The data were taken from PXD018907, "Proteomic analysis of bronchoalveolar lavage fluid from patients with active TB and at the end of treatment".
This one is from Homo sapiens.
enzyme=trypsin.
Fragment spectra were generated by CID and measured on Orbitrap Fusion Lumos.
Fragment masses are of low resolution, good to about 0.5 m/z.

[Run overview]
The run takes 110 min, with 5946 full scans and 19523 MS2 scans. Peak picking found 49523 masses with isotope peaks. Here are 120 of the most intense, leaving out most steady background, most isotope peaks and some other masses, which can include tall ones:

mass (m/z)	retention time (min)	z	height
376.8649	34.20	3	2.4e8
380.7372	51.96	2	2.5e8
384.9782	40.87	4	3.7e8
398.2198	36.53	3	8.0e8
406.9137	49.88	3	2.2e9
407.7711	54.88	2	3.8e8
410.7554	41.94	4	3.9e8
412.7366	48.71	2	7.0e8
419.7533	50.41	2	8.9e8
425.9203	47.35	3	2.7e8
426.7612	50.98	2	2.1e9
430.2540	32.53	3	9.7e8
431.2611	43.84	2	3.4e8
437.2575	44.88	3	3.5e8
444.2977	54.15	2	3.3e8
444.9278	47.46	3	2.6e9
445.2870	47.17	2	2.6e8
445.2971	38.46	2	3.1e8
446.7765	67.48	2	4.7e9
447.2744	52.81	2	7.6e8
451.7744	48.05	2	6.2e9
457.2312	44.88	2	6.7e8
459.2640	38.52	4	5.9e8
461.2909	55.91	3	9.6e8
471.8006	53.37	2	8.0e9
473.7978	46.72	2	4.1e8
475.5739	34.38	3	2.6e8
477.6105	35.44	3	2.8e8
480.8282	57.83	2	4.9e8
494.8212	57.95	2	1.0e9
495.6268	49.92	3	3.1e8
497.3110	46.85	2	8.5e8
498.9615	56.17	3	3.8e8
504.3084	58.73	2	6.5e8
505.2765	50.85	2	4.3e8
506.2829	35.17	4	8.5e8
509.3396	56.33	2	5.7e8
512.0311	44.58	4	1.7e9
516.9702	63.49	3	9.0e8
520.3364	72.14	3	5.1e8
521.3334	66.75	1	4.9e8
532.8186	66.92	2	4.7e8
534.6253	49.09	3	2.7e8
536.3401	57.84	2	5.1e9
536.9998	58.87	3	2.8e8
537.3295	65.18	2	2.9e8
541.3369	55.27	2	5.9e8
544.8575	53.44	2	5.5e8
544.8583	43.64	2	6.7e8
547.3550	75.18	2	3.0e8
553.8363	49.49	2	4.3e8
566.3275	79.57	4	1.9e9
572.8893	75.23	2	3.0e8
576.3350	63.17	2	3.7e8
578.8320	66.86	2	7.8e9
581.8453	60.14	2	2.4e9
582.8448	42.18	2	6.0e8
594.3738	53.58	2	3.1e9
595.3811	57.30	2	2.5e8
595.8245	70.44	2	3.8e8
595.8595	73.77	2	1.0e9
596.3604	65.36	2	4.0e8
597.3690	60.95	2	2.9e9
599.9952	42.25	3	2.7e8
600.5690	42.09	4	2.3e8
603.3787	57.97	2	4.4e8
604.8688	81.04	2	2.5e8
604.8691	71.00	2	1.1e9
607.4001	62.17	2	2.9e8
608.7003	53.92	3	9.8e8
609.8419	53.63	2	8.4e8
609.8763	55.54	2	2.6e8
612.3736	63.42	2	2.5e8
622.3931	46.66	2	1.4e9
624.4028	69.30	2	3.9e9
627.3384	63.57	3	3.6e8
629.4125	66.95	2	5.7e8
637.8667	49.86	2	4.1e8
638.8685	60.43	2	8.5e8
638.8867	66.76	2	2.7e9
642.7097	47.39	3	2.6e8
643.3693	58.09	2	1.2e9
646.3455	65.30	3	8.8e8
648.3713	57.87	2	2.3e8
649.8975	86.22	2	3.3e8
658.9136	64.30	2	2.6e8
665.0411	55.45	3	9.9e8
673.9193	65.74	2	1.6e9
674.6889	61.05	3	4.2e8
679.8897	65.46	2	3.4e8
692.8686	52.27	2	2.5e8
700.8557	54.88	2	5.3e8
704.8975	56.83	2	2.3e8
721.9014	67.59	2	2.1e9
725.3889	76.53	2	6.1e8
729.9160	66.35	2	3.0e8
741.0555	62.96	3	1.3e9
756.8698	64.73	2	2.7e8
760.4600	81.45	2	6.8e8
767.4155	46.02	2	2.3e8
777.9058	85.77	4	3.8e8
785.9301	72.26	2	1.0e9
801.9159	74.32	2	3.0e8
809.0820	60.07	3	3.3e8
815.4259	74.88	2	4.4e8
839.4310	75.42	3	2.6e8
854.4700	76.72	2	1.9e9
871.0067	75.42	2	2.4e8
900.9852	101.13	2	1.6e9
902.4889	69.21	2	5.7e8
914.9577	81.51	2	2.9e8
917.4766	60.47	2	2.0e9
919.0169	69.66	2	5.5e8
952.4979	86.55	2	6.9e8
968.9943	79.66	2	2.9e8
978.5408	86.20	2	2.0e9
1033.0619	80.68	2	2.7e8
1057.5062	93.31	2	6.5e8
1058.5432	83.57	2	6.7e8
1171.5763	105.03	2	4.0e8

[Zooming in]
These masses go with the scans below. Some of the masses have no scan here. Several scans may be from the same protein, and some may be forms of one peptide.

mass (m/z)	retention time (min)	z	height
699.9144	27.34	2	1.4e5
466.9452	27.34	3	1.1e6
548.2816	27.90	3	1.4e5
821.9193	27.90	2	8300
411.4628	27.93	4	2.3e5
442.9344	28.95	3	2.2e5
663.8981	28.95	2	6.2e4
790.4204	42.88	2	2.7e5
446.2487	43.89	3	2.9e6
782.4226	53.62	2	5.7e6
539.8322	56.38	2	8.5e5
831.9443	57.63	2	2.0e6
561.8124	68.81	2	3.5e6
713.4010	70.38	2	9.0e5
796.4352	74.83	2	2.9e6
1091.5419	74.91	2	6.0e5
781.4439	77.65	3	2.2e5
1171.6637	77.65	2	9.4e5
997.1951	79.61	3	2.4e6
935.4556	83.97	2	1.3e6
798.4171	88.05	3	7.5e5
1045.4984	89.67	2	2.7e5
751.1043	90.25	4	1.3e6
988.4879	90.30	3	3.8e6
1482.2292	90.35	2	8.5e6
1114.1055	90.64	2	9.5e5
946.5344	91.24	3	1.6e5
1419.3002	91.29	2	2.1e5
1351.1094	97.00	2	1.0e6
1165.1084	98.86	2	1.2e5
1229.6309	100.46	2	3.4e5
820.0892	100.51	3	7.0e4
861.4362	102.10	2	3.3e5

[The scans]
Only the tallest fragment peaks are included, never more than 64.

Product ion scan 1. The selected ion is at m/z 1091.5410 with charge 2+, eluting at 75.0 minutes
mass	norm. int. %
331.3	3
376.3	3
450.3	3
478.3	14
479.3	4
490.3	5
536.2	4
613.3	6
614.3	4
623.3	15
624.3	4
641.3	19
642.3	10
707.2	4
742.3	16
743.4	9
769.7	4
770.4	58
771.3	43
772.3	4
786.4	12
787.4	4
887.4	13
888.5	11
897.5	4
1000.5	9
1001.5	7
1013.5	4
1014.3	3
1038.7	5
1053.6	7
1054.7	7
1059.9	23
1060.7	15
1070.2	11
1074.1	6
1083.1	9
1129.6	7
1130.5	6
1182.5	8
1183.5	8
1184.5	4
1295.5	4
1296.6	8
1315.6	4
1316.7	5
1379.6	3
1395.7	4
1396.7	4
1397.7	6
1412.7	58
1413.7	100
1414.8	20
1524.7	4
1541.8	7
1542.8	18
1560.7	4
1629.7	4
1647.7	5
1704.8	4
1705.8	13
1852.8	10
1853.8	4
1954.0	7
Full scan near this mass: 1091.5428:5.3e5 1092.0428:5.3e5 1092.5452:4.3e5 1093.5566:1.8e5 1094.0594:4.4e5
Potential peptides:
1) (tmt)-TFYEPGEEITYSC(cam)K(tmt) 99%
Marked peaks:
ion	m/z
b1	331.3
y1	376.3
a2	450.3
b2	478.3
b2 13C	479.3
y2	536.2
a3	613.3
y3 or b3-H2O	623.3
b3	641.3
b3 13C	642.3
a4	742.3
b4	770.4
y4	786.4
y4 13C	787.4
y5	887.4
y6	1000.5
y6 13C	1001.5
b7	1053.6
y7	1129.6
y7 13C	1130.5
b8	1182.5
b9	1295.5
y9	1315.6
b10-NH3	1379.6
y10-NH3	1395.7
b10	1396.7
y10	1412.7
y11-NH3	1524.7
b12-NH3	1629.7
y12	1704.8

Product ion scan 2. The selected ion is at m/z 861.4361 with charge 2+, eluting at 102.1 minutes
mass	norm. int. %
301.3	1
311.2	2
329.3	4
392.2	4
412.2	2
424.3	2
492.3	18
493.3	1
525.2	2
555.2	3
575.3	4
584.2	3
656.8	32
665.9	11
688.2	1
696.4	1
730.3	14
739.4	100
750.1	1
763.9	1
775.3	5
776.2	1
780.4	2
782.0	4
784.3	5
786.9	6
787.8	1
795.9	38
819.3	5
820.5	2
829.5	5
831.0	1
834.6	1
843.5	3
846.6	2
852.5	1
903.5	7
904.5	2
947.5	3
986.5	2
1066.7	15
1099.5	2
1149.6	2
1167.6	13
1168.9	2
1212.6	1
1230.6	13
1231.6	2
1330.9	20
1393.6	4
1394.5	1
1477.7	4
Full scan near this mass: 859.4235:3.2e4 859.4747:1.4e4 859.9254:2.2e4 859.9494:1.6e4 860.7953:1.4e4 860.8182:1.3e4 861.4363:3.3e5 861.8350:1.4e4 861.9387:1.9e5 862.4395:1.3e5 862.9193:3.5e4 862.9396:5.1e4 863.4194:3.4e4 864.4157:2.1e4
Potential peptides:
1) (tmt)-VYPGEQYTYM(ox)LL 99%
Marked peaks:
ion	m/z
b1	329.3
y3	392.2
b2	492.3
b2 13C	493.3
y4	555.2
y5	656.8
b5	775.3
b5 13C	776.2
y6	819.3
y6 13C	820.5
b6	903.5
b6 13C	904.5
y7	947.5
b7	1066.7
b8-H2O	1149.6
b8	1167.6
y10	1230.6
y10 13C	1231.6
b9	1330.9
y11	1393.6
y11 13C	1394.5
b10	1477.7

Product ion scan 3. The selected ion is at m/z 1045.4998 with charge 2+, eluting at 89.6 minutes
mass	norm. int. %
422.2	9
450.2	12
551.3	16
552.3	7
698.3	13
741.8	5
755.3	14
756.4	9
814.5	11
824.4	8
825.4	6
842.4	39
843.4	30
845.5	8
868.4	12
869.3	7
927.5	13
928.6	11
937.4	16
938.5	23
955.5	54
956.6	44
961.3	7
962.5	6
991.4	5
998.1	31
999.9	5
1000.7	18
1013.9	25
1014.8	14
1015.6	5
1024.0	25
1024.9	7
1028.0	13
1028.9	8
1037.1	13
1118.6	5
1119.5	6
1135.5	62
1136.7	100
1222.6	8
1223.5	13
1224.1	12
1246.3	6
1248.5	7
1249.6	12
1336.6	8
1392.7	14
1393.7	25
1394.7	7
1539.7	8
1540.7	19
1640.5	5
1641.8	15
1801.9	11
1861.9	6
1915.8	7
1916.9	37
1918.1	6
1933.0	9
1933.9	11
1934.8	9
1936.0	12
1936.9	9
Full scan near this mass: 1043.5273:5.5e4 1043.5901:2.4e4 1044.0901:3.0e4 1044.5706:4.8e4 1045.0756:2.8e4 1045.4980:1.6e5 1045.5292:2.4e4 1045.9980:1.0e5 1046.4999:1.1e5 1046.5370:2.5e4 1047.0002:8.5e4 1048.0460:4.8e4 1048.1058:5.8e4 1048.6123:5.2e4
Potential peptides:
1) (tmt)-GYTFGSLPGLSMC(cam)AEDR 99%
Marked peaks:
ion	m/z
a2	422.2
b2	450.2
b3	551.3
b3 13C	552.3
b4	698.3
b5	755.3
a6	814.5
b6-H2O	824.4
b6	842.4
y7	868.4
y7 13C	869.3
a7	927.5
b7-H2O	937.4
b7	955.5
y10-NH3	1118.6
y10	1135.5
b10	1222.6
y11	1248.5
y13	1392.7
y14	1539.7
y15	1640.5
b16	1915.8

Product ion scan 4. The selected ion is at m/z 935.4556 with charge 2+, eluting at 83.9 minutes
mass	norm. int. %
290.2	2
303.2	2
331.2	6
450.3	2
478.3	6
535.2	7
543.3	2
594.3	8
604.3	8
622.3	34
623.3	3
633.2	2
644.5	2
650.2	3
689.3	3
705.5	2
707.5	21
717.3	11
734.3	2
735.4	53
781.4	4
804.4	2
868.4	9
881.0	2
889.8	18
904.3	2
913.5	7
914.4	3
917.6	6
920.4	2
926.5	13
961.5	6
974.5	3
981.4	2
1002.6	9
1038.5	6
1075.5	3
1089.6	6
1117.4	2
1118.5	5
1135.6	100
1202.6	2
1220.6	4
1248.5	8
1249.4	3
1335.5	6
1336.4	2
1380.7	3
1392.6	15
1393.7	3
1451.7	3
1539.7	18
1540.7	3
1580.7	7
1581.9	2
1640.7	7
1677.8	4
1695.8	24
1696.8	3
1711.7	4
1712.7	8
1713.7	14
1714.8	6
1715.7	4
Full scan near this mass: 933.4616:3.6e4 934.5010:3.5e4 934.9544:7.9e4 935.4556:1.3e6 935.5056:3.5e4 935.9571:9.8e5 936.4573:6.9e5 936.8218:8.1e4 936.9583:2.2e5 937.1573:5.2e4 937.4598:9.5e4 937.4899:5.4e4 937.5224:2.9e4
Against scan 3, the neutral mass is about 220.09 Da lighter. Recurring here: scan 3's y7, y10, y11, y13 and y14. Shifted by that mass: that scan's b3 to 331.2 (b1 here), b4 to 478.3 (b2 here), b5 to 535.2 (b3 here), b6 to 622.3 (b4 here), b7 to 735.4 (b5 here).
Potential peptides:
1) (tmt)-TFGSLPGLSMC(cam)AEDR 99%
Marked peaks:
ion	m/z
y2	290.2
a1	303.2
b1	331.2
a2	450.3
b2	478.3
b3	535.2
a4	594.3
b4-H2O	604.3
b4	622.3
b4 13C	623.3
y5-NH3	633.2
y5	650.2
a5	707.5
b5-H2O	717.3
b5	735.4
y6	781.4
a6	804.4
y7	868.4
prec-H2O²⁺	926.5
a8	974.5
y8	981.4
b8	1002.6
y9	1038.5
b9	1089.6
y10-H2O	1117.4
y10-NH3	1118.5
y10	1135.6
b10-H2O	1202.6
b10	1220.6
y11	1248.5
y11 13C	1249.4
y12	1335.5
y12 13C	1336.4
b11	1380.7
y13	1392.6
y13 13C	1393.7
b12	1451.7
y14	1539.7
y14 13C	1540.7
b13	1580.7
b13 13C	1581.9
b14-H2O	1677.8
b14	1695.8
b14 13C	1696.8

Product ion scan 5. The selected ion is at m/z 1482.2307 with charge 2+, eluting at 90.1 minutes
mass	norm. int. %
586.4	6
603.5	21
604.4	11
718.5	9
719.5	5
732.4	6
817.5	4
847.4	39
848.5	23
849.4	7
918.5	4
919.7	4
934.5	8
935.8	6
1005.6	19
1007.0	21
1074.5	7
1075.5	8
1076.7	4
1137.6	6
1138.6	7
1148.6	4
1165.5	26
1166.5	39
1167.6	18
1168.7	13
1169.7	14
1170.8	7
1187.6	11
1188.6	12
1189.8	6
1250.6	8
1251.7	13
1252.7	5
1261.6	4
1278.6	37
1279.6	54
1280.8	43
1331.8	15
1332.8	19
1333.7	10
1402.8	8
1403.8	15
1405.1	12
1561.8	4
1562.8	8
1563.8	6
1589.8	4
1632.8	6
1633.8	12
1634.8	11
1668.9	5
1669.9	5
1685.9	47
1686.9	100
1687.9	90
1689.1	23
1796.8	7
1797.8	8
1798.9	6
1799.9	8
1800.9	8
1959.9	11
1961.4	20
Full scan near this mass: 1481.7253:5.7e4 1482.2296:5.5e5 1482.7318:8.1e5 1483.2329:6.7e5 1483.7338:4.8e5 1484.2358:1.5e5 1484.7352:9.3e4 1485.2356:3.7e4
Potential peptides:
1) (tmt)-SGAGTEDSAC(cam)IPWAYYSTVDQVK(tmt) 99%
Marked peaks:
ion	m/z
y3 or b5	603.5
y4	718.5
y4 13C	719.5
b6	732.4
y5	817.5
b7	847.4
b7 13C	848.5
y6	918.5
b8	934.5
y7 or b9	1005.6
a10	1137.6
b10-NH3	1148.6
b10	1165.5
y8	1168.7
a11	1250.6
b11-NH3	1261.6
b11	1278.6
y9	1331.8
y10	1402.8
b13	1561.8
b14	1632.8
y12-NH3	1668.9
y12-NH3 13C	1669.9
y12	1685.9

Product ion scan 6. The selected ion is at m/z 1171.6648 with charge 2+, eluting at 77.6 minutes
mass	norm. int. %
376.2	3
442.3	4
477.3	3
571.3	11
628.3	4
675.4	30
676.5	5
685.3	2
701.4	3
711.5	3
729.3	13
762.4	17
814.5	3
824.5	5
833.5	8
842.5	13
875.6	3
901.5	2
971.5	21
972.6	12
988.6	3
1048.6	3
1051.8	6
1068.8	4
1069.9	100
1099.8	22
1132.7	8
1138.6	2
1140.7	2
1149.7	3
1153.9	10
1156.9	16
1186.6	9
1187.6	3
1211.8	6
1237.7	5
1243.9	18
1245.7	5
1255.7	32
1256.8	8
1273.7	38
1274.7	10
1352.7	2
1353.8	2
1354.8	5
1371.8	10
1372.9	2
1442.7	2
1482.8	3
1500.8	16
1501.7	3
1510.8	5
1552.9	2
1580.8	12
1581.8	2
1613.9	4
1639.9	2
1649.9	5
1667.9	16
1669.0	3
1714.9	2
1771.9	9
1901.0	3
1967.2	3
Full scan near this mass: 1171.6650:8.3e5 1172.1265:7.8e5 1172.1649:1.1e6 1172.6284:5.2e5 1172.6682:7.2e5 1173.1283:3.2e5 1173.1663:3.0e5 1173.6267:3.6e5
Potential peptides:
1) (tmt)-VLEGTIEQSSPPLSPTTK(tmt) 99%
Marked peaks:
ion	m/z
y1	376.2
b2	442.3
y2	477.3
b3	571.3
b4	628.3
y4	675.4
y4 13C	676.5
a5	701.4
b5-H2O	711.5
b5	729.3
y5	762.4
a6	814.5
b6-H2O	824.5
b6	842.5
y6	875.6
b7	971.5
y8	1069.9
b8	1099.8
y9-H2O	1138.6
y9	1156.9
b9	1186.6
b9 13C	1187.6
y10	1243.9
a10	1245.7
b10-H2O	1255.7
b10-H2O 13C	1256.8
b10	1273.7
b10 13C	1274.7
b11-H2O	1352.7
y11-NH3	1354.8
y11	1371.8
y11 13C	1372.9
y12-H2O	1482.8
y12	1500.8
y12 13C	1501.7
a13	1552.9
b13	1580.8
b13 13C	1581.8
y13	1613.9
a14	1639.9
b14-H2O	1649.9
b14	1667.9
b14 13C	1669.0
y14	1714.9
y15	1771.9
y16	1901.0
b17	1967.2

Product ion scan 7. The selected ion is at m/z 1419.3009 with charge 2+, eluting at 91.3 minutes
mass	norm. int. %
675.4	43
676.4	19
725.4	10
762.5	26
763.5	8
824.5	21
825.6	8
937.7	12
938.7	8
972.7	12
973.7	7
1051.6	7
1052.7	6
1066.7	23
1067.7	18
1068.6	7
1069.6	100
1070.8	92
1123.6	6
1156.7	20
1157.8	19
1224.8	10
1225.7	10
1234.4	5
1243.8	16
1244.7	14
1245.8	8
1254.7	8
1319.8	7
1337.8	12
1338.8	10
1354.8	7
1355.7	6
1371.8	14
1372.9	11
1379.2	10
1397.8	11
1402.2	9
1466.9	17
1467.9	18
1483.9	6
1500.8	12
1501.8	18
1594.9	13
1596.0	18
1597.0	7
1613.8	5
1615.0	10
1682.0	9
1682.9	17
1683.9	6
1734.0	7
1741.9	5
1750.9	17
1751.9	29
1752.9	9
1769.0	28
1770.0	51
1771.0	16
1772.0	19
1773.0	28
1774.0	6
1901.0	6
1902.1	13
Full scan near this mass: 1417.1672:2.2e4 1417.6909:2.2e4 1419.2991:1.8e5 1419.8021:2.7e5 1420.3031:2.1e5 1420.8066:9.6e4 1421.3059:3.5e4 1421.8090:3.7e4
Compared with scan 6, this peptide measures about 495.27 Da heavier. Recurring here: scan 6's y8, y9, y10, y11, y12, y13, y15 and y16. Moved by the same mass: scan 6's b2 to 937.7 (b7 here), b3 to 1066.7 (b8 here), b4 to 1123.6 (b9 here), b5 to 1224.8 (b10 here), b6 to 1337.8 (b11 here).
Potential peptides:
1) (tmt)-TPSPLVLEGTIEQSSPPLSPTTK(tmt) 99%
Marked peaks:
ion	m/z
y4	675.4
y4 13C	676.4
b5	725.4
y5	762.5
y5 13C	763.5
b6	824.5
b6 13C	825.6
b7	937.7
b7 13C	938.7
y7	972.7
y7 13C	973.7
y8-H2O	1051.6
b8	1066.7
b8 13C	1067.7
y8	1069.6
b9	1123.6
y9	1156.7
b10	1224.8
y10	1243.8
y10 13C	1244.7
b11-H2O	1319.8
b11	1337.8
b11 13C	1338.8
y11-NH3	1354.8
y11-NH3 13C	1355.7
y11	1371.8
y11 13C	1372.9
b12	1466.9
b12 13C	1467.9
y12-NH3	1483.9
y12	1500.8
b13	1594.9
y13-H2O	1596.0
y13-H2O 13C	1597.0
y13	1613.8
b14	1682.0
b15-H2O	1750.9
b15-NH3	1751.9
b15-NH3 13C	1752.9
b15	1769.0
y15	1772.0
y16	1901.0

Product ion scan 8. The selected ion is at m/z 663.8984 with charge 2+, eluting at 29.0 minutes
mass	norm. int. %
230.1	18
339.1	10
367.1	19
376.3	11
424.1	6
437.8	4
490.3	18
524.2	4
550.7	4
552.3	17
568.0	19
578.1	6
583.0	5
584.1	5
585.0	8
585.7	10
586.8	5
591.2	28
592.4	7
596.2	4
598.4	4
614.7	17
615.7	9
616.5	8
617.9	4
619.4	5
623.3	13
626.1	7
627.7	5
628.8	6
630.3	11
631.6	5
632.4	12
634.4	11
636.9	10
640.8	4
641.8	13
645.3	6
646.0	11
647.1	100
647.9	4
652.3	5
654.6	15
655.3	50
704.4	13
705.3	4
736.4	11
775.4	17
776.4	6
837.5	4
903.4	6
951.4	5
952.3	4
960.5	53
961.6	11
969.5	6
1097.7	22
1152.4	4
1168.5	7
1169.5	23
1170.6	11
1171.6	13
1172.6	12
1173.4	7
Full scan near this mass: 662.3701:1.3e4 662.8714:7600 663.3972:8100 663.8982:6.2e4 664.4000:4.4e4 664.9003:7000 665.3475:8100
Potential peptides:
1) (tmt)-HGQALTNK(tmt) 99%
Marked peaks:
ion	m/z
a1	339.1
b1	367.1
y1	376.3
b2	424.1
y2	490.3
a3	524.2
b3	552.3
y3	591.2
b4	623.3
prec-H2O²⁺	655.3
y4	704.4
y4 13C	705.3
b5	736.4
y5	775.4
y5 13C	776.4
b6	837.5
b7	951.4
b7 13C	952.3
y7	960.5
y7 13C	961.6

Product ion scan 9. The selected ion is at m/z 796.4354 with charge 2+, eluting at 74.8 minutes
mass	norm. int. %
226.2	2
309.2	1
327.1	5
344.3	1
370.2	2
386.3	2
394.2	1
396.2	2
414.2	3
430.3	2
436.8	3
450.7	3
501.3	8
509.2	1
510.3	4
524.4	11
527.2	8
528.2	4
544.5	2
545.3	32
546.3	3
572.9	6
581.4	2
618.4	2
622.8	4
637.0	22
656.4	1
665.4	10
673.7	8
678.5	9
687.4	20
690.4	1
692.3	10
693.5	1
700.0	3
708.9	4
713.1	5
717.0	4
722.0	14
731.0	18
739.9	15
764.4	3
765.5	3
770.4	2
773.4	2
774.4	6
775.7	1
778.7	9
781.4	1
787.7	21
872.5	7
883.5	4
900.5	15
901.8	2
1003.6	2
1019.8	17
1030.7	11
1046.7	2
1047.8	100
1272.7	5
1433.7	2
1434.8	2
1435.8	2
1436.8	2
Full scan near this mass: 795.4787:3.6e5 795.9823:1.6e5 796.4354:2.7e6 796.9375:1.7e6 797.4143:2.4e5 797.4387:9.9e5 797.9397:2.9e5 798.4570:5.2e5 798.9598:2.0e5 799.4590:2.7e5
Potential peptides:
1) (tmt)-RDTANLFPQTSL 99%
Marked peaks:
ion	m/z
b1	386.3
b6²⁺	450.7
b2	501.3
b7²⁺	524.4
y5-H2O	527.2
y5	545.3
y5 13C	546.3
b8²⁺	572.9
b9²⁺	637.0
b10-H2O²⁺	678.5
b10²⁺	687.4
y6	692.3
y6 13C	693.5
b11-H2O²⁺	722.0
b11²⁺	731.0
b5-NH3	770.4
prec-H2O²⁺	787.7
a6	872.5
b6-NH3	883.5
b6	900.5
b7-NH3	1030.7
b7	1047.8
b9	1272.7

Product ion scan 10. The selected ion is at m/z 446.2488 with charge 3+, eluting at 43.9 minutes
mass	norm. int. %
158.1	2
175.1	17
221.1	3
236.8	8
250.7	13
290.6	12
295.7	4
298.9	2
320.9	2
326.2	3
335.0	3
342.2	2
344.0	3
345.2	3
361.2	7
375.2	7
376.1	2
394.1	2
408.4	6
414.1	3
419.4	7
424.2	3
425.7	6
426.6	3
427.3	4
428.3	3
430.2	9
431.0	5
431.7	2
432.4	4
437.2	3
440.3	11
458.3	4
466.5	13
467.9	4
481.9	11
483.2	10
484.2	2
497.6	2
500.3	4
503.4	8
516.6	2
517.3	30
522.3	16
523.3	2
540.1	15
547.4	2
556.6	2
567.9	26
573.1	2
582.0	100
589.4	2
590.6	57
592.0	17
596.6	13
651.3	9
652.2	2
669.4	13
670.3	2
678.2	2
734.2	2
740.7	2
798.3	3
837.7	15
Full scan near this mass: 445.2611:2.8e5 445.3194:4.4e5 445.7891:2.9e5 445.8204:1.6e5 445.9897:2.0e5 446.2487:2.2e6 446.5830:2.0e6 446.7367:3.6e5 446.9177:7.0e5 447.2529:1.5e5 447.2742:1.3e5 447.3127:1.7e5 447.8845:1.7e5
Potential peptides:
1) (tmt)-NRPAFFAER 99%
Marked peaks:
ion	m/z
y1	175.1
b2²⁺	250.7
y3	375.2
y3 13C	376.1
b5²⁺	408.4
y7²⁺	419.4
prec-H2O³⁺	440.3
b6²⁺	481.9
b2-NH3	483.2
b2-NH3 13C	484.2
b2	500.3
b7²⁺	517.3
y4	522.3
y4 13C	523.3
b8²⁺	582.0
y5	669.4
y5 13C	670.3

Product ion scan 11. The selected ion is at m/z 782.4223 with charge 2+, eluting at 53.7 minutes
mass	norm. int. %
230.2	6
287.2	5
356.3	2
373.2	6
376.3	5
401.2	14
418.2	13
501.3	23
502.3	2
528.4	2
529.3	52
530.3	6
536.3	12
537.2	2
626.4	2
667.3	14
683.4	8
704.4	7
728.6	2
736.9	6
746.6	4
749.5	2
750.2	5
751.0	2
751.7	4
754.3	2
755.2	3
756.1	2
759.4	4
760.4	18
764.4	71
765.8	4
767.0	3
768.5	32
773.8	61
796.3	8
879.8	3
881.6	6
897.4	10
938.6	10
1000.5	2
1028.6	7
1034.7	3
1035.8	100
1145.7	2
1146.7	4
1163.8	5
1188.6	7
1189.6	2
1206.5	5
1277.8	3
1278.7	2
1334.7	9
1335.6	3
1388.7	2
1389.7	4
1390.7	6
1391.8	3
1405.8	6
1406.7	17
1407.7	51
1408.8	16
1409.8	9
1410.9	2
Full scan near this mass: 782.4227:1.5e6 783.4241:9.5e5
Potential peptides:
1) (tmt)-GNQPGLTMC(cam)K(tmt) 99%
Marked peaks:
ion	m/z
b1	287.2
a2	373.2
y1	376.3
b2	401.2
a3	501.3
b3	529.3
b3 13C	530.3
y2	536.3
y2 13C	537.2
b4	626.4
y3	667.3
b5	683.4
y4	768.5
prec-H2O²⁺	773.8
b6	796.3
y5	881.6
b7	897.4
y6	938.6
a8	1000.5
b8	1028.6
y7	1035.8
y8-H2O	1145.7
y8-NH3	1146.7
y8	1163.8
b9	1188.6
b9 13C	1189.6
y9	1277.8
y9 13C	1278.7

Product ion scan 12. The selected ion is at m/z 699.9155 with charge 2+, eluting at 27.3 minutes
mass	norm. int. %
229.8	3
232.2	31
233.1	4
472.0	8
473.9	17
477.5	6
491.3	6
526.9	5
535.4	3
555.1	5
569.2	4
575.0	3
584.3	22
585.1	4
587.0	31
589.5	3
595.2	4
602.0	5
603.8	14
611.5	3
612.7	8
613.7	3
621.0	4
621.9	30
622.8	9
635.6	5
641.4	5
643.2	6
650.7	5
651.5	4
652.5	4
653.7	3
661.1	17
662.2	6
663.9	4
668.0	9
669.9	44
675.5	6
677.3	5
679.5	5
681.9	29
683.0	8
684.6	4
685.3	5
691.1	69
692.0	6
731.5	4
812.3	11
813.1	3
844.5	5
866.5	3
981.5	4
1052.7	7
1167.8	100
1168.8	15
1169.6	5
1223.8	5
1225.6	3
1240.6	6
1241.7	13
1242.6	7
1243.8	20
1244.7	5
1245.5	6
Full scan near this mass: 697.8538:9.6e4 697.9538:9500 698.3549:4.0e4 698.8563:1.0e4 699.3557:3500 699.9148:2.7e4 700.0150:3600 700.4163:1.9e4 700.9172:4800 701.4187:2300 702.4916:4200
Potential peptides:
1) (tmt)-K(tmt)GSLHAN(deam)GR 99%
Marked peaks:
ion	m/z
y2	232.2
y5	555.1
b7²⁺	584.3
y6	668.0
prec-H2O²⁺	691.1
b3	731.5
y8	812.3
b4	844.5
b5	981.5
b6	1052.7
b7	1167.8
b7 13C	1168.8

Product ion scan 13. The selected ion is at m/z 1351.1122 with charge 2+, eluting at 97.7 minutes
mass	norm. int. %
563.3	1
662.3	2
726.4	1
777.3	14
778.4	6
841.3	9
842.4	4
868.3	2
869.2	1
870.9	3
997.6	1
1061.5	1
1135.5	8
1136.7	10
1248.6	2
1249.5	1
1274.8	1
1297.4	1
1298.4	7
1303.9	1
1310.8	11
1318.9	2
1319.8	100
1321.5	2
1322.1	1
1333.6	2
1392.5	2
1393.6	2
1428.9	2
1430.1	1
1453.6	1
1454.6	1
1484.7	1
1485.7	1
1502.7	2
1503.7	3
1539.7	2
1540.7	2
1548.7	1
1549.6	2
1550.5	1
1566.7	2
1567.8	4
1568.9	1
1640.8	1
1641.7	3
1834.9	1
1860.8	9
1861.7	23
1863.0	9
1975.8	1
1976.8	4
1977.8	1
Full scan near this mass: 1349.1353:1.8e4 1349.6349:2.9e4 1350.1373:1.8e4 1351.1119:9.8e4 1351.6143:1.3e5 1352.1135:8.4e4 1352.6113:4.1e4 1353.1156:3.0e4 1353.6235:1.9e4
Compared with scan 3, the neutral mass is about 611.22 Da heavier. Shared peaks include scan 3's y7, y10, y13 and y14. Shifted by that mass: scan 3's b6 to 1453.6 (b11 here), b7 to 1566.7 (b12 here).
Potential peptides:
1) (tmt)-M(ox)YSVN(deam)GYTFGSLPGLSMC(cam)AEDR 90%
Marked peaks:
ion	m/z
b5	841.3
b5 13C	842.4
y7	868.3
y7 13C	869.2
y10	1135.5
y13	1392.5
y13 13C	1393.6
b11	1453.6
y14	1539.7
y14 13C	1540.7
b12	1566.7
y17	1860.8

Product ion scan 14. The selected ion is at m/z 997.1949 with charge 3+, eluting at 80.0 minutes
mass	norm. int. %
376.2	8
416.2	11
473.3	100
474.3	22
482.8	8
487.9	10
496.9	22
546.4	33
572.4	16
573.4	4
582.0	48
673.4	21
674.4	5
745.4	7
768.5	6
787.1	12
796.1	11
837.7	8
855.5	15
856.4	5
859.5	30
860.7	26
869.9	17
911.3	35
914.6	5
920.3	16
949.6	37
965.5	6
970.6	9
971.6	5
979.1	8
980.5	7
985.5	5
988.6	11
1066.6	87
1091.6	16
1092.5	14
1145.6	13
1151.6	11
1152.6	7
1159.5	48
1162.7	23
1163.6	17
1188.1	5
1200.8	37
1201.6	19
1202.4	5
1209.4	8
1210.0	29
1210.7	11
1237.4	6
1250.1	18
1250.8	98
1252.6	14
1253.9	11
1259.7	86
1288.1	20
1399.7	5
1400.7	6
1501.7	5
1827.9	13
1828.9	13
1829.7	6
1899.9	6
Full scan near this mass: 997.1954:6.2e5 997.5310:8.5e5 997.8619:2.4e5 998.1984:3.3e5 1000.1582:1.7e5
Potential peptides:
1) (tmt)-SVPPSASHVAPTETFTYEWTVPK(tmt) 99%
Marked peaks:
ion	m/z
y1	376.2
b2	416.2
y2	473.3
y2 13C	474.3
b8-H2O²⁺	487.9
b8²⁺	496.9
b9²⁺	546.4
y3	572.4
y3 13C	573.4
b10²⁺	582.0
y4	673.4
y4 13C	674.4
b13²⁺	745.4
b6	768.5
b14-H2O²⁺	787.1
b14²⁺	796.1
b7	855.5
b7 13C	856.4
y5	859.5
b15²⁺	869.9
b16-H2O²⁺	911.3
y13²⁺	914.6
b16²⁺	920.3
y6-H2O	970.6
y6	988.6
b9	1091.6
b9 13C	1092.5
b10-NH3	1145.6
y7	1151.6
y7 13C	1152.6
b19²⁺	1159.5
b10	1162.7
b10 13C	1163.6
b20-H2O²⁺	1200.8
b20²⁺	1210.0
b21-H2O²⁺	1250.1
y8	1252.6
b11	1259.7
y21²⁺	1288.1
y9	1399.7
y13	1827.9
y13 13C	1828.9

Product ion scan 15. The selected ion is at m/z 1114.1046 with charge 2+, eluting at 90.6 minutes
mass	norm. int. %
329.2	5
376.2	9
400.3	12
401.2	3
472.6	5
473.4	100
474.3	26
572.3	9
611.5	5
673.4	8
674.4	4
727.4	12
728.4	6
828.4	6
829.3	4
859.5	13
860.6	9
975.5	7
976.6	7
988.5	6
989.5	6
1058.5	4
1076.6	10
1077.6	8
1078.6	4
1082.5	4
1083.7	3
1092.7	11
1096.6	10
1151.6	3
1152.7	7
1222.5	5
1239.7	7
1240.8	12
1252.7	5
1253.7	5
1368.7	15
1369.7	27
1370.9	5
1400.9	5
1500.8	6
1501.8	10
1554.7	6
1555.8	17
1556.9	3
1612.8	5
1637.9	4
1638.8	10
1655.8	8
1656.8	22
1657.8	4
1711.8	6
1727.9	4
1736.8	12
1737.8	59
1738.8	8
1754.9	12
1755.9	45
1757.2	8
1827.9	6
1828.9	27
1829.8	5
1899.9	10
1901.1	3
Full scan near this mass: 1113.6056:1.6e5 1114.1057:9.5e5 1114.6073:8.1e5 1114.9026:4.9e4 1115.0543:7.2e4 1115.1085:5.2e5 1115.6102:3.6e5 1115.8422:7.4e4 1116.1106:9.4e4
Compared with scan 14, this peptide measures about 762.37 Da lighter. Recurring here: scan 14's y2, y3, y4, y5, y6, y7, y8 and y13. Shifted by that mass: scan 14's b9 to 329.2 (b1 here), b10 to 400.3 (b2 here).
Potential peptides:
1) (tmt)-VAPTETFTYEWTVPK(tmt) 99%
Marked peaks:
ion	m/z
b1	329.2
y1	376.2
b2	400.3
b2 13C	401.2
y2	473.4
y2 13C	474.3
y3	572.3
y4	673.4
y4 13C	674.4
b5	727.4
b5 13C	728.4
b6	828.4
b6 13C	829.3
y5	859.5
y5 13C	860.6
b7	975.5
y6	988.5
b8-H2O	1058.5
b8	1076.6
b8 13C	1077.6
y7	1151.6
b9	1239.7
y8	1252.7
y8 13C	1253.7
b10	1368.7
y10	1500.8
b11	1554.7
y11-NH3	1612.8
b12-H2O	1637.9
b12-NH3	1638.8
b12	1655.8
b13-H2O	1736.8
b13-NH3	1737.8
b13-NH3 13C	1738.8
b13	1754.9
y13	1827.9

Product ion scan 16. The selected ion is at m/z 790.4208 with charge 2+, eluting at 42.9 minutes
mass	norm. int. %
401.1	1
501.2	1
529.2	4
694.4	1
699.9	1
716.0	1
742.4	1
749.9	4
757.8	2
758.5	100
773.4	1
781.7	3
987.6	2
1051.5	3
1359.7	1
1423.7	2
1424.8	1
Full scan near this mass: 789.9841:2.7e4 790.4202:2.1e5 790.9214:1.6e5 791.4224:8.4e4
Potential peptides:
1) (tmt)-GNQPGLTM(ox)C(cam)K(tmt) 35%
2) (tmt)-GNQP(ox)GLTMC(cam)K(tmt) 5%
Marked peaks under the best match:
ion	m/z
b2	401.1
a3	501.2
b3	529.2
y7	1051.5

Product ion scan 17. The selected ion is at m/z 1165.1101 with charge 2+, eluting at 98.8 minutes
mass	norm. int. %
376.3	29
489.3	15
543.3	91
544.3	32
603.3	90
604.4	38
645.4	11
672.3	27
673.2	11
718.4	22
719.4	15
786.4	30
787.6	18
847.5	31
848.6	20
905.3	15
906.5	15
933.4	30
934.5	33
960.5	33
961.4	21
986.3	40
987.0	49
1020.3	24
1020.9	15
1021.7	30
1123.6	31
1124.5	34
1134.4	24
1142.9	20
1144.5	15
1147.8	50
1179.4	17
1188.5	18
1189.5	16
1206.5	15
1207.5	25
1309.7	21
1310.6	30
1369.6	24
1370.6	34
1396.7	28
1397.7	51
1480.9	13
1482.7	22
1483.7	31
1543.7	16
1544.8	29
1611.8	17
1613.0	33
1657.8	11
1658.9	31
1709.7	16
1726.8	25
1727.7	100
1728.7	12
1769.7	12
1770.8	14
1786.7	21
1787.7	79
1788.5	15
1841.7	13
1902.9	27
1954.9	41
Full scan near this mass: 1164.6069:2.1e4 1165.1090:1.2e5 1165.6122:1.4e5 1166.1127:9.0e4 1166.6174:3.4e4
Potential peptides:
1) (tmt)-VVDENFSWYLEDNIK(tmt) 99%
Marked peaks:
ion	m/z
y1	376.3
y2	489.3
b3	543.3
b3 13C	544.3
y3	603.3
y3 13C	604.4
b4	672.3
b4 13C	673.2
y4	718.4
b5	786.4
b5 13C	787.6
y5	847.5
y5 13C	848.6
b6	933.4
y6	960.5
y6 13C	961.4
y7	1123.6
b8-H2O	1188.5
b8	1206.5
y8	1309.7
b9	1369.6
y9	1396.7
b10	1482.7
y10	1543.7
b11	1611.8
y11	1657.8
b12-NH3	1709.7
b12	1726.8
y12-NH3	1769.7
y12-NH3 13C	1770.8
y12	1786.7

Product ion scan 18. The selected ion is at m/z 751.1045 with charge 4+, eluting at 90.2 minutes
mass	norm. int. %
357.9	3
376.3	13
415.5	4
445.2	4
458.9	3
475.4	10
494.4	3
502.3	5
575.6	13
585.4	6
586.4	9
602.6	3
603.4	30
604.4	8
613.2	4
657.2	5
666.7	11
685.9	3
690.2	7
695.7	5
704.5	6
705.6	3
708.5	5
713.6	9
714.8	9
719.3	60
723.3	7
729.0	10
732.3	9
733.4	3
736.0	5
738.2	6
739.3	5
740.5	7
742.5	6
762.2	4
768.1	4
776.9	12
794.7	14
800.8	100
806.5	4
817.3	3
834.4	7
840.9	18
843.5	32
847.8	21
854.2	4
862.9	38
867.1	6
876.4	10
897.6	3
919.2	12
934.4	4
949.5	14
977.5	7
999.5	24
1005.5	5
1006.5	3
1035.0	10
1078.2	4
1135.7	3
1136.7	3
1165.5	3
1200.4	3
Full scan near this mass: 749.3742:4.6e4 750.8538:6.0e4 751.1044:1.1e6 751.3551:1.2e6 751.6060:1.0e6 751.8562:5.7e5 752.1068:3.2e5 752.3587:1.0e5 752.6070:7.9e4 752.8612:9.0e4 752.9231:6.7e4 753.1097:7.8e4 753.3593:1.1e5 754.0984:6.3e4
Potential peptides: no peptide assigned

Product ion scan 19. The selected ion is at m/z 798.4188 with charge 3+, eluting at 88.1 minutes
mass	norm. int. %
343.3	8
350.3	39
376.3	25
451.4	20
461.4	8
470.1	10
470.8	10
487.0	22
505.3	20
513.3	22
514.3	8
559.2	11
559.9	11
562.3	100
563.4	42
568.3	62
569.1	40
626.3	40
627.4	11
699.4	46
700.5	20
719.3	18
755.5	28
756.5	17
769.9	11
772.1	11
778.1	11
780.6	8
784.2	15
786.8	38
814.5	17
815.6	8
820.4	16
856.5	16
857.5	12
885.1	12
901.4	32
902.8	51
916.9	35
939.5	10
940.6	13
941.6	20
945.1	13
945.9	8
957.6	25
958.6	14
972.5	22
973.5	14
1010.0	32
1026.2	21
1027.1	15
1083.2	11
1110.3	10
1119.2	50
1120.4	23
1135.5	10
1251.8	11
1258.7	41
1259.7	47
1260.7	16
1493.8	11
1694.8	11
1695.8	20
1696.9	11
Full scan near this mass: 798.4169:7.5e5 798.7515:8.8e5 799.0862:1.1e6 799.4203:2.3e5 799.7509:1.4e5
Potential peptides:
1) (tmt)-IGIIETTWDYASDHGEK(tmt) 99%
Marked peaks:
ion	m/z
b1	343.3
y4²⁺	350.3
y1	376.3
y6²⁺	451.4
y7²⁺	487.0
y2	505.3
b3	513.3
b3 13C	514.3
y8-H2O²⁺	559.2
y3	562.3
y3 13C	563.4
y8²⁺	568.3
y9²⁺	626.3
y4	699.4
y4 13C	700.5
y10²⁺	719.3
b5	755.5
b5 13C	756.5
y5	814.5
y5 13C	815.6
b6	856.5
y6	901.4
b14²⁺	916.9
b7-H2O	939.5
b15²⁺	945.1
b7	957.6
b7 13C	958.6
y7	972.5
y7 13C	973.5
y16²⁺	1026.2
y8	1135.5
b9	1258.7
b13	1694.8

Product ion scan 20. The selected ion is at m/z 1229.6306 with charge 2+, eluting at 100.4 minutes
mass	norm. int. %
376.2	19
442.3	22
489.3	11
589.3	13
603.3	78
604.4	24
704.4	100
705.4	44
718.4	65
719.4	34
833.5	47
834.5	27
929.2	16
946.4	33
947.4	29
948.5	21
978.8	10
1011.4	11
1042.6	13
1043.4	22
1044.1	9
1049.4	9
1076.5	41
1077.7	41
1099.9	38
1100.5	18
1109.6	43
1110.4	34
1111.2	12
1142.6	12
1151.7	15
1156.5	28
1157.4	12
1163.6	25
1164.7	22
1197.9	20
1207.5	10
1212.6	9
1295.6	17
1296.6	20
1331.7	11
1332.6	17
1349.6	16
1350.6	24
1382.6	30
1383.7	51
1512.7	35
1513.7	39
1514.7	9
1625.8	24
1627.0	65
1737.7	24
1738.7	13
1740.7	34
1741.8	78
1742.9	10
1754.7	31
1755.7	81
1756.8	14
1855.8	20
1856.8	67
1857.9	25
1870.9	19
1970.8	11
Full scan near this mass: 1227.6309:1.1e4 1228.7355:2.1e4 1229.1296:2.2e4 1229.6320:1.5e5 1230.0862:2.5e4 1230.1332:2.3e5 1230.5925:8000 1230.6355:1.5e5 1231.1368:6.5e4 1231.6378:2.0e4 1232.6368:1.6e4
Potential peptides:
1) (tmt)-LVFDENESWYLDDNIK(tmt) 99%
Marked peaks:
ion	m/z
y1	376.2
b2	442.3
y2	489.3
b3	589.3
y3	603.3
y3 13C	604.4
b4	704.4
b4 13C	705.4
y4	718.4
y4 13C	719.4
y5 or b5	833.5
y6	946.4
b7	1076.5
y7	1109.6
y7 13C	1110.4
b8	1163.6
b8 13C	1164.7
y8	1295.6
b9-H2O	1331.7
b9-NH3	1332.6
b9	1349.6
y9	1382.6
b10	1512.7
b10 13C	1513.7
y11 or b11	1625.8
y12-NH3	1737.7
y12-NH3 13C	1738.7
b12	1740.7
y12	1754.7
b13	1855.8

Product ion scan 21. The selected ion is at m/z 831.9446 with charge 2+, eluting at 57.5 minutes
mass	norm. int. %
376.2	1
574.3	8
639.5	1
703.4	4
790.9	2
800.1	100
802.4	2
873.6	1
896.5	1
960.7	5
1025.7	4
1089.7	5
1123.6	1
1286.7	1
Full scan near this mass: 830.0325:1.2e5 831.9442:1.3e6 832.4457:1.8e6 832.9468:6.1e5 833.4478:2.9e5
Potential peptides:
1) (tmt)-M(ox)YYSAVEPTK(tmt) 99%
Marked peaks:
ion	m/z
y1	376.2
y3	574.3
b7	1089.7

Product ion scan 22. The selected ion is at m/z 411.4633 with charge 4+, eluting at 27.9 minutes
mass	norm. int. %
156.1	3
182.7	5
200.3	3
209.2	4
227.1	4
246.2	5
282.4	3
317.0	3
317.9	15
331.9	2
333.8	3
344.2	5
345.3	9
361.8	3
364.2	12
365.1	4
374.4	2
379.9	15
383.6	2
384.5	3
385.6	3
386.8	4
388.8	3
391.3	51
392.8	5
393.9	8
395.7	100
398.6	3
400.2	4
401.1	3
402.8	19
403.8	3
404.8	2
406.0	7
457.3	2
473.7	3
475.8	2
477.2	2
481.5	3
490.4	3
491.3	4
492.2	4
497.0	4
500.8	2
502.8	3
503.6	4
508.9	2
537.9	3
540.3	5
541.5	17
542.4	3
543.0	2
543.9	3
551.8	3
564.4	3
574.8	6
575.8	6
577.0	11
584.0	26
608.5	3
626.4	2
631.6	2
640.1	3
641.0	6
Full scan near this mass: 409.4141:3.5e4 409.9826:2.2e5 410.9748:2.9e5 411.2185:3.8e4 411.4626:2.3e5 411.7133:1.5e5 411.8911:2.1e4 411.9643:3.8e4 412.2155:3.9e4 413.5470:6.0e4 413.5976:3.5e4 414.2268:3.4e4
Potential peptides:
1) (tmt)-NM(ox)ATRPYSIHAH 99%
Marked peaks:
ion	m/z
y1	156.1
b1	344.2
y3	364.2
y3 13C	365.1
y4	477.2
b2	491.3
y9²⁺	541.5
y5	564.4
y10²⁺	577.0
b8²⁺	584.0

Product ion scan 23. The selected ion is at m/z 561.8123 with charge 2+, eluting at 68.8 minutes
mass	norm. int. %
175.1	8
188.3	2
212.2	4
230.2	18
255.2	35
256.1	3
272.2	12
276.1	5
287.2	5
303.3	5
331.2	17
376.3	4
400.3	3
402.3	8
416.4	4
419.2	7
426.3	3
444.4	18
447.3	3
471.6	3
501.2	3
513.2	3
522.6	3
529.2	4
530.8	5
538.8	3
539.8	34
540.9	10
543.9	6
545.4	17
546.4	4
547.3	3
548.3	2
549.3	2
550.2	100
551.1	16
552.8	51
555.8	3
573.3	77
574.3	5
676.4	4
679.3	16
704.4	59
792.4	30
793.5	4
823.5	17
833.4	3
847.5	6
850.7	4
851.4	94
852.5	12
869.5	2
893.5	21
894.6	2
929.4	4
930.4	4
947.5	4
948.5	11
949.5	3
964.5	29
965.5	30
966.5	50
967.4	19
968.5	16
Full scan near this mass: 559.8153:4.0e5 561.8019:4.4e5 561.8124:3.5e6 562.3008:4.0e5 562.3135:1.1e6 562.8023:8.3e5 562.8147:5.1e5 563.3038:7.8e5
Potential peptides:
1) (tmt)-TLEMFPR 99%
Marked peaks:
ion	m/z
y1	175.1
y2-NH3	255.2
y2	272.2
a1	303.3
b1	331.2
y3-NH3	402.3
a2	416.4
y3	419.2
b2-H2O	426.3
b2	444.4
a3	545.4
y4	550.2
y4 13C	551.1
prec-H2O²⁺	552.8
b3	573.3
b3 13C	574.3
a4	676.4
y5	679.3
b4	704.4
y6	792.4
y6 13C	793.5
a5	823.5
b5-H2O	833.4
b5	851.4
b5 13C	852.5
b6	948.5
b6 13C	949.5

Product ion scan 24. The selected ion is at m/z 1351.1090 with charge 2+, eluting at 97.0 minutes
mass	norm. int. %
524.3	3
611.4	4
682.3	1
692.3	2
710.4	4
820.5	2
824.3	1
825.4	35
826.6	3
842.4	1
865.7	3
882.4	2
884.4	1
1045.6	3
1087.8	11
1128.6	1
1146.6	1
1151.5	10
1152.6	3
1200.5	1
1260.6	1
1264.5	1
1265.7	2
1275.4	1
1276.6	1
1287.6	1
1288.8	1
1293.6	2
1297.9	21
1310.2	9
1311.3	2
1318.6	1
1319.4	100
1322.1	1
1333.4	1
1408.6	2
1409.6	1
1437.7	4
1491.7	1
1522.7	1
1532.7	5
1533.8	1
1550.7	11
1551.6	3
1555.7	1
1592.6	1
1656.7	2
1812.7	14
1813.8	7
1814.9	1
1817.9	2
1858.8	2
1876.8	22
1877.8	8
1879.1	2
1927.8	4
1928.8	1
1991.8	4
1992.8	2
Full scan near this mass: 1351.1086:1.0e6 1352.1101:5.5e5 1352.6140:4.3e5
Potential peptides:
1) (tmt)-MYSVN(deam)GYTFGSLPGLSM(ox)C(cam)AEDR 98%
Marked peaks:
ion	m/z
b2	524.3
b3	611.4
b4-H2O	692.3
b4	710.4
b5	825.4
b5 13C	826.6
b6	882.4
y7	884.4
b7	1045.6
b8-H2O	1128.6
b8	1146.6
y10	1151.5
y10 13C	1152.6
b9	1293.6
b11	1437.7
b12-H2O	1532.7
b12	1550.7
b12 13C	1551.6
y15	1656.7
b15	1817.9
y17	1876.8
y17 13C	1877.8
y18	1991.8
y18 13C	1992.8

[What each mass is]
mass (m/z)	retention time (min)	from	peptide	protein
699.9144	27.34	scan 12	(tmt)-K(tmt)GSLHAN(deam)GR	CP
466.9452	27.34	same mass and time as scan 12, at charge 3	(tmt)-K(tmt)GSLHAN(deam)GR	CP
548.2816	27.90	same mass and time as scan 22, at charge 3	(tmt)-NM(ox)ATRPYSIHAH	CP
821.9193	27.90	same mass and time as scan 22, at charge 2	(tmt)-NM(ox)ATRPYSIHAH	CP
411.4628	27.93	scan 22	(tmt)-NM(ox)ATRPYSIHAH	CP
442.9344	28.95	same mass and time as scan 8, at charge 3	(tmt)-HGQALTNK(tmt)	CP
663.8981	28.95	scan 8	(tmt)-HGQALTNK(tmt)	CP
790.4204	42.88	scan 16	(tmt)-GNQPGLTM(ox)C(cam)K(tmt) (only a guess)	CP, if the peptide is right
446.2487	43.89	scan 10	(tmt)-NRPAFFAER	ANXA7
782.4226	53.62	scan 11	(tmt)-GNQPGLTMC(cam)K(tmt)	CP
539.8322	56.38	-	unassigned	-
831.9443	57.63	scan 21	(tmt)-M(ox)YYSAVEPTK(tmt)	CP
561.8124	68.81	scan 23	(tmt)-TLEMFPR	CP
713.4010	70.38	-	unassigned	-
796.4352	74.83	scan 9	(tmt)-RDTANLFPQTSL	CP
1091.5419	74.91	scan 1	(tmt)-TFYEPGEEITYSC(cam)K(tmt)	APOH
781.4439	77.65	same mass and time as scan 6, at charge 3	(tmt)-VLEGTIEQSSPPLSPTTK(tmt)	LSP1
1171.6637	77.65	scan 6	(tmt)-VLEGTIEQSSPPLSPTTK(tmt)	LSP1
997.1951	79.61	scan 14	(tmt)-SVPPSASHVAPTETFTYEWTVPK(tmt)	CP
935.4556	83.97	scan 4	(tmt)-TFGSLPGLSMC(cam)AEDR	CP
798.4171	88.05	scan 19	(tmt)-IGIIETTWDYASDHGEK(tmt)	CP
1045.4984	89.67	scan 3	(tmt)-GYTFGSLPGLSMC(cam)AEDR	CP
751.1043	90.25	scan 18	unassigned	-
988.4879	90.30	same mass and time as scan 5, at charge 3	(tmt)-SGAGTEDSAC(cam)IPWAYYSTVDQVK(tmt)	CP
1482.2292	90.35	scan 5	(tmt)-SGAGTEDSAC(cam)IPWAYYSTVDQVK(tmt)	CP
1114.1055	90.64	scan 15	(tmt)-VAPTETFTYEWTVPK(tmt)	CP
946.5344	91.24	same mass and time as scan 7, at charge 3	(tmt)-TPSPLVLEGTIEQSSPPLSPTTK(tmt)	LSP1
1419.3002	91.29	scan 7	(tmt)-TPSPLVLEGTIEQSSPPLSPTTK(tmt)	LSP1
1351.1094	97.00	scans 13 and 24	(tmt)-MYSVN(deam)GYTFGSLPGLSM(ox)C(cam)AEDR	CP
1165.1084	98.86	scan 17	(tmt)-VVDENFSWYLEDNIK(tmt)	CP
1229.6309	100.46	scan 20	(tmt)-LVFDENESWYLDDNIK(tmt)	CP
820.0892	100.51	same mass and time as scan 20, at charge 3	(tmt)-LVFDENESWYLDDNIK(tmt)	CP
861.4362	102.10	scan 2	(tmt)-VYPGEQYTYM(ox)LL	CP

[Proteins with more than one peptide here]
- Scans 2, 3, 4, 5, 8, 9, 11, 12, 13, 14, 15, 17, 19, 20, 21, 22, 23 and 24: 17 peptides of Ceruloplasmin (CP, P00450). These scans cover residues 26-42, 149-160, 223-237, 259-280, 300-307, 501-523, 538-547, 562-570, 629-638, 672-683, 826-837, 865-887, 921-936 and 1025-1031 of its 1065 residues. Scan 16 may belong here too.
- Scans 6 and 7: 2 peptides of Lymphocyte-specific protein 1 (LSP1, P33241). These scans cover residues 175-197 of its 339 residues.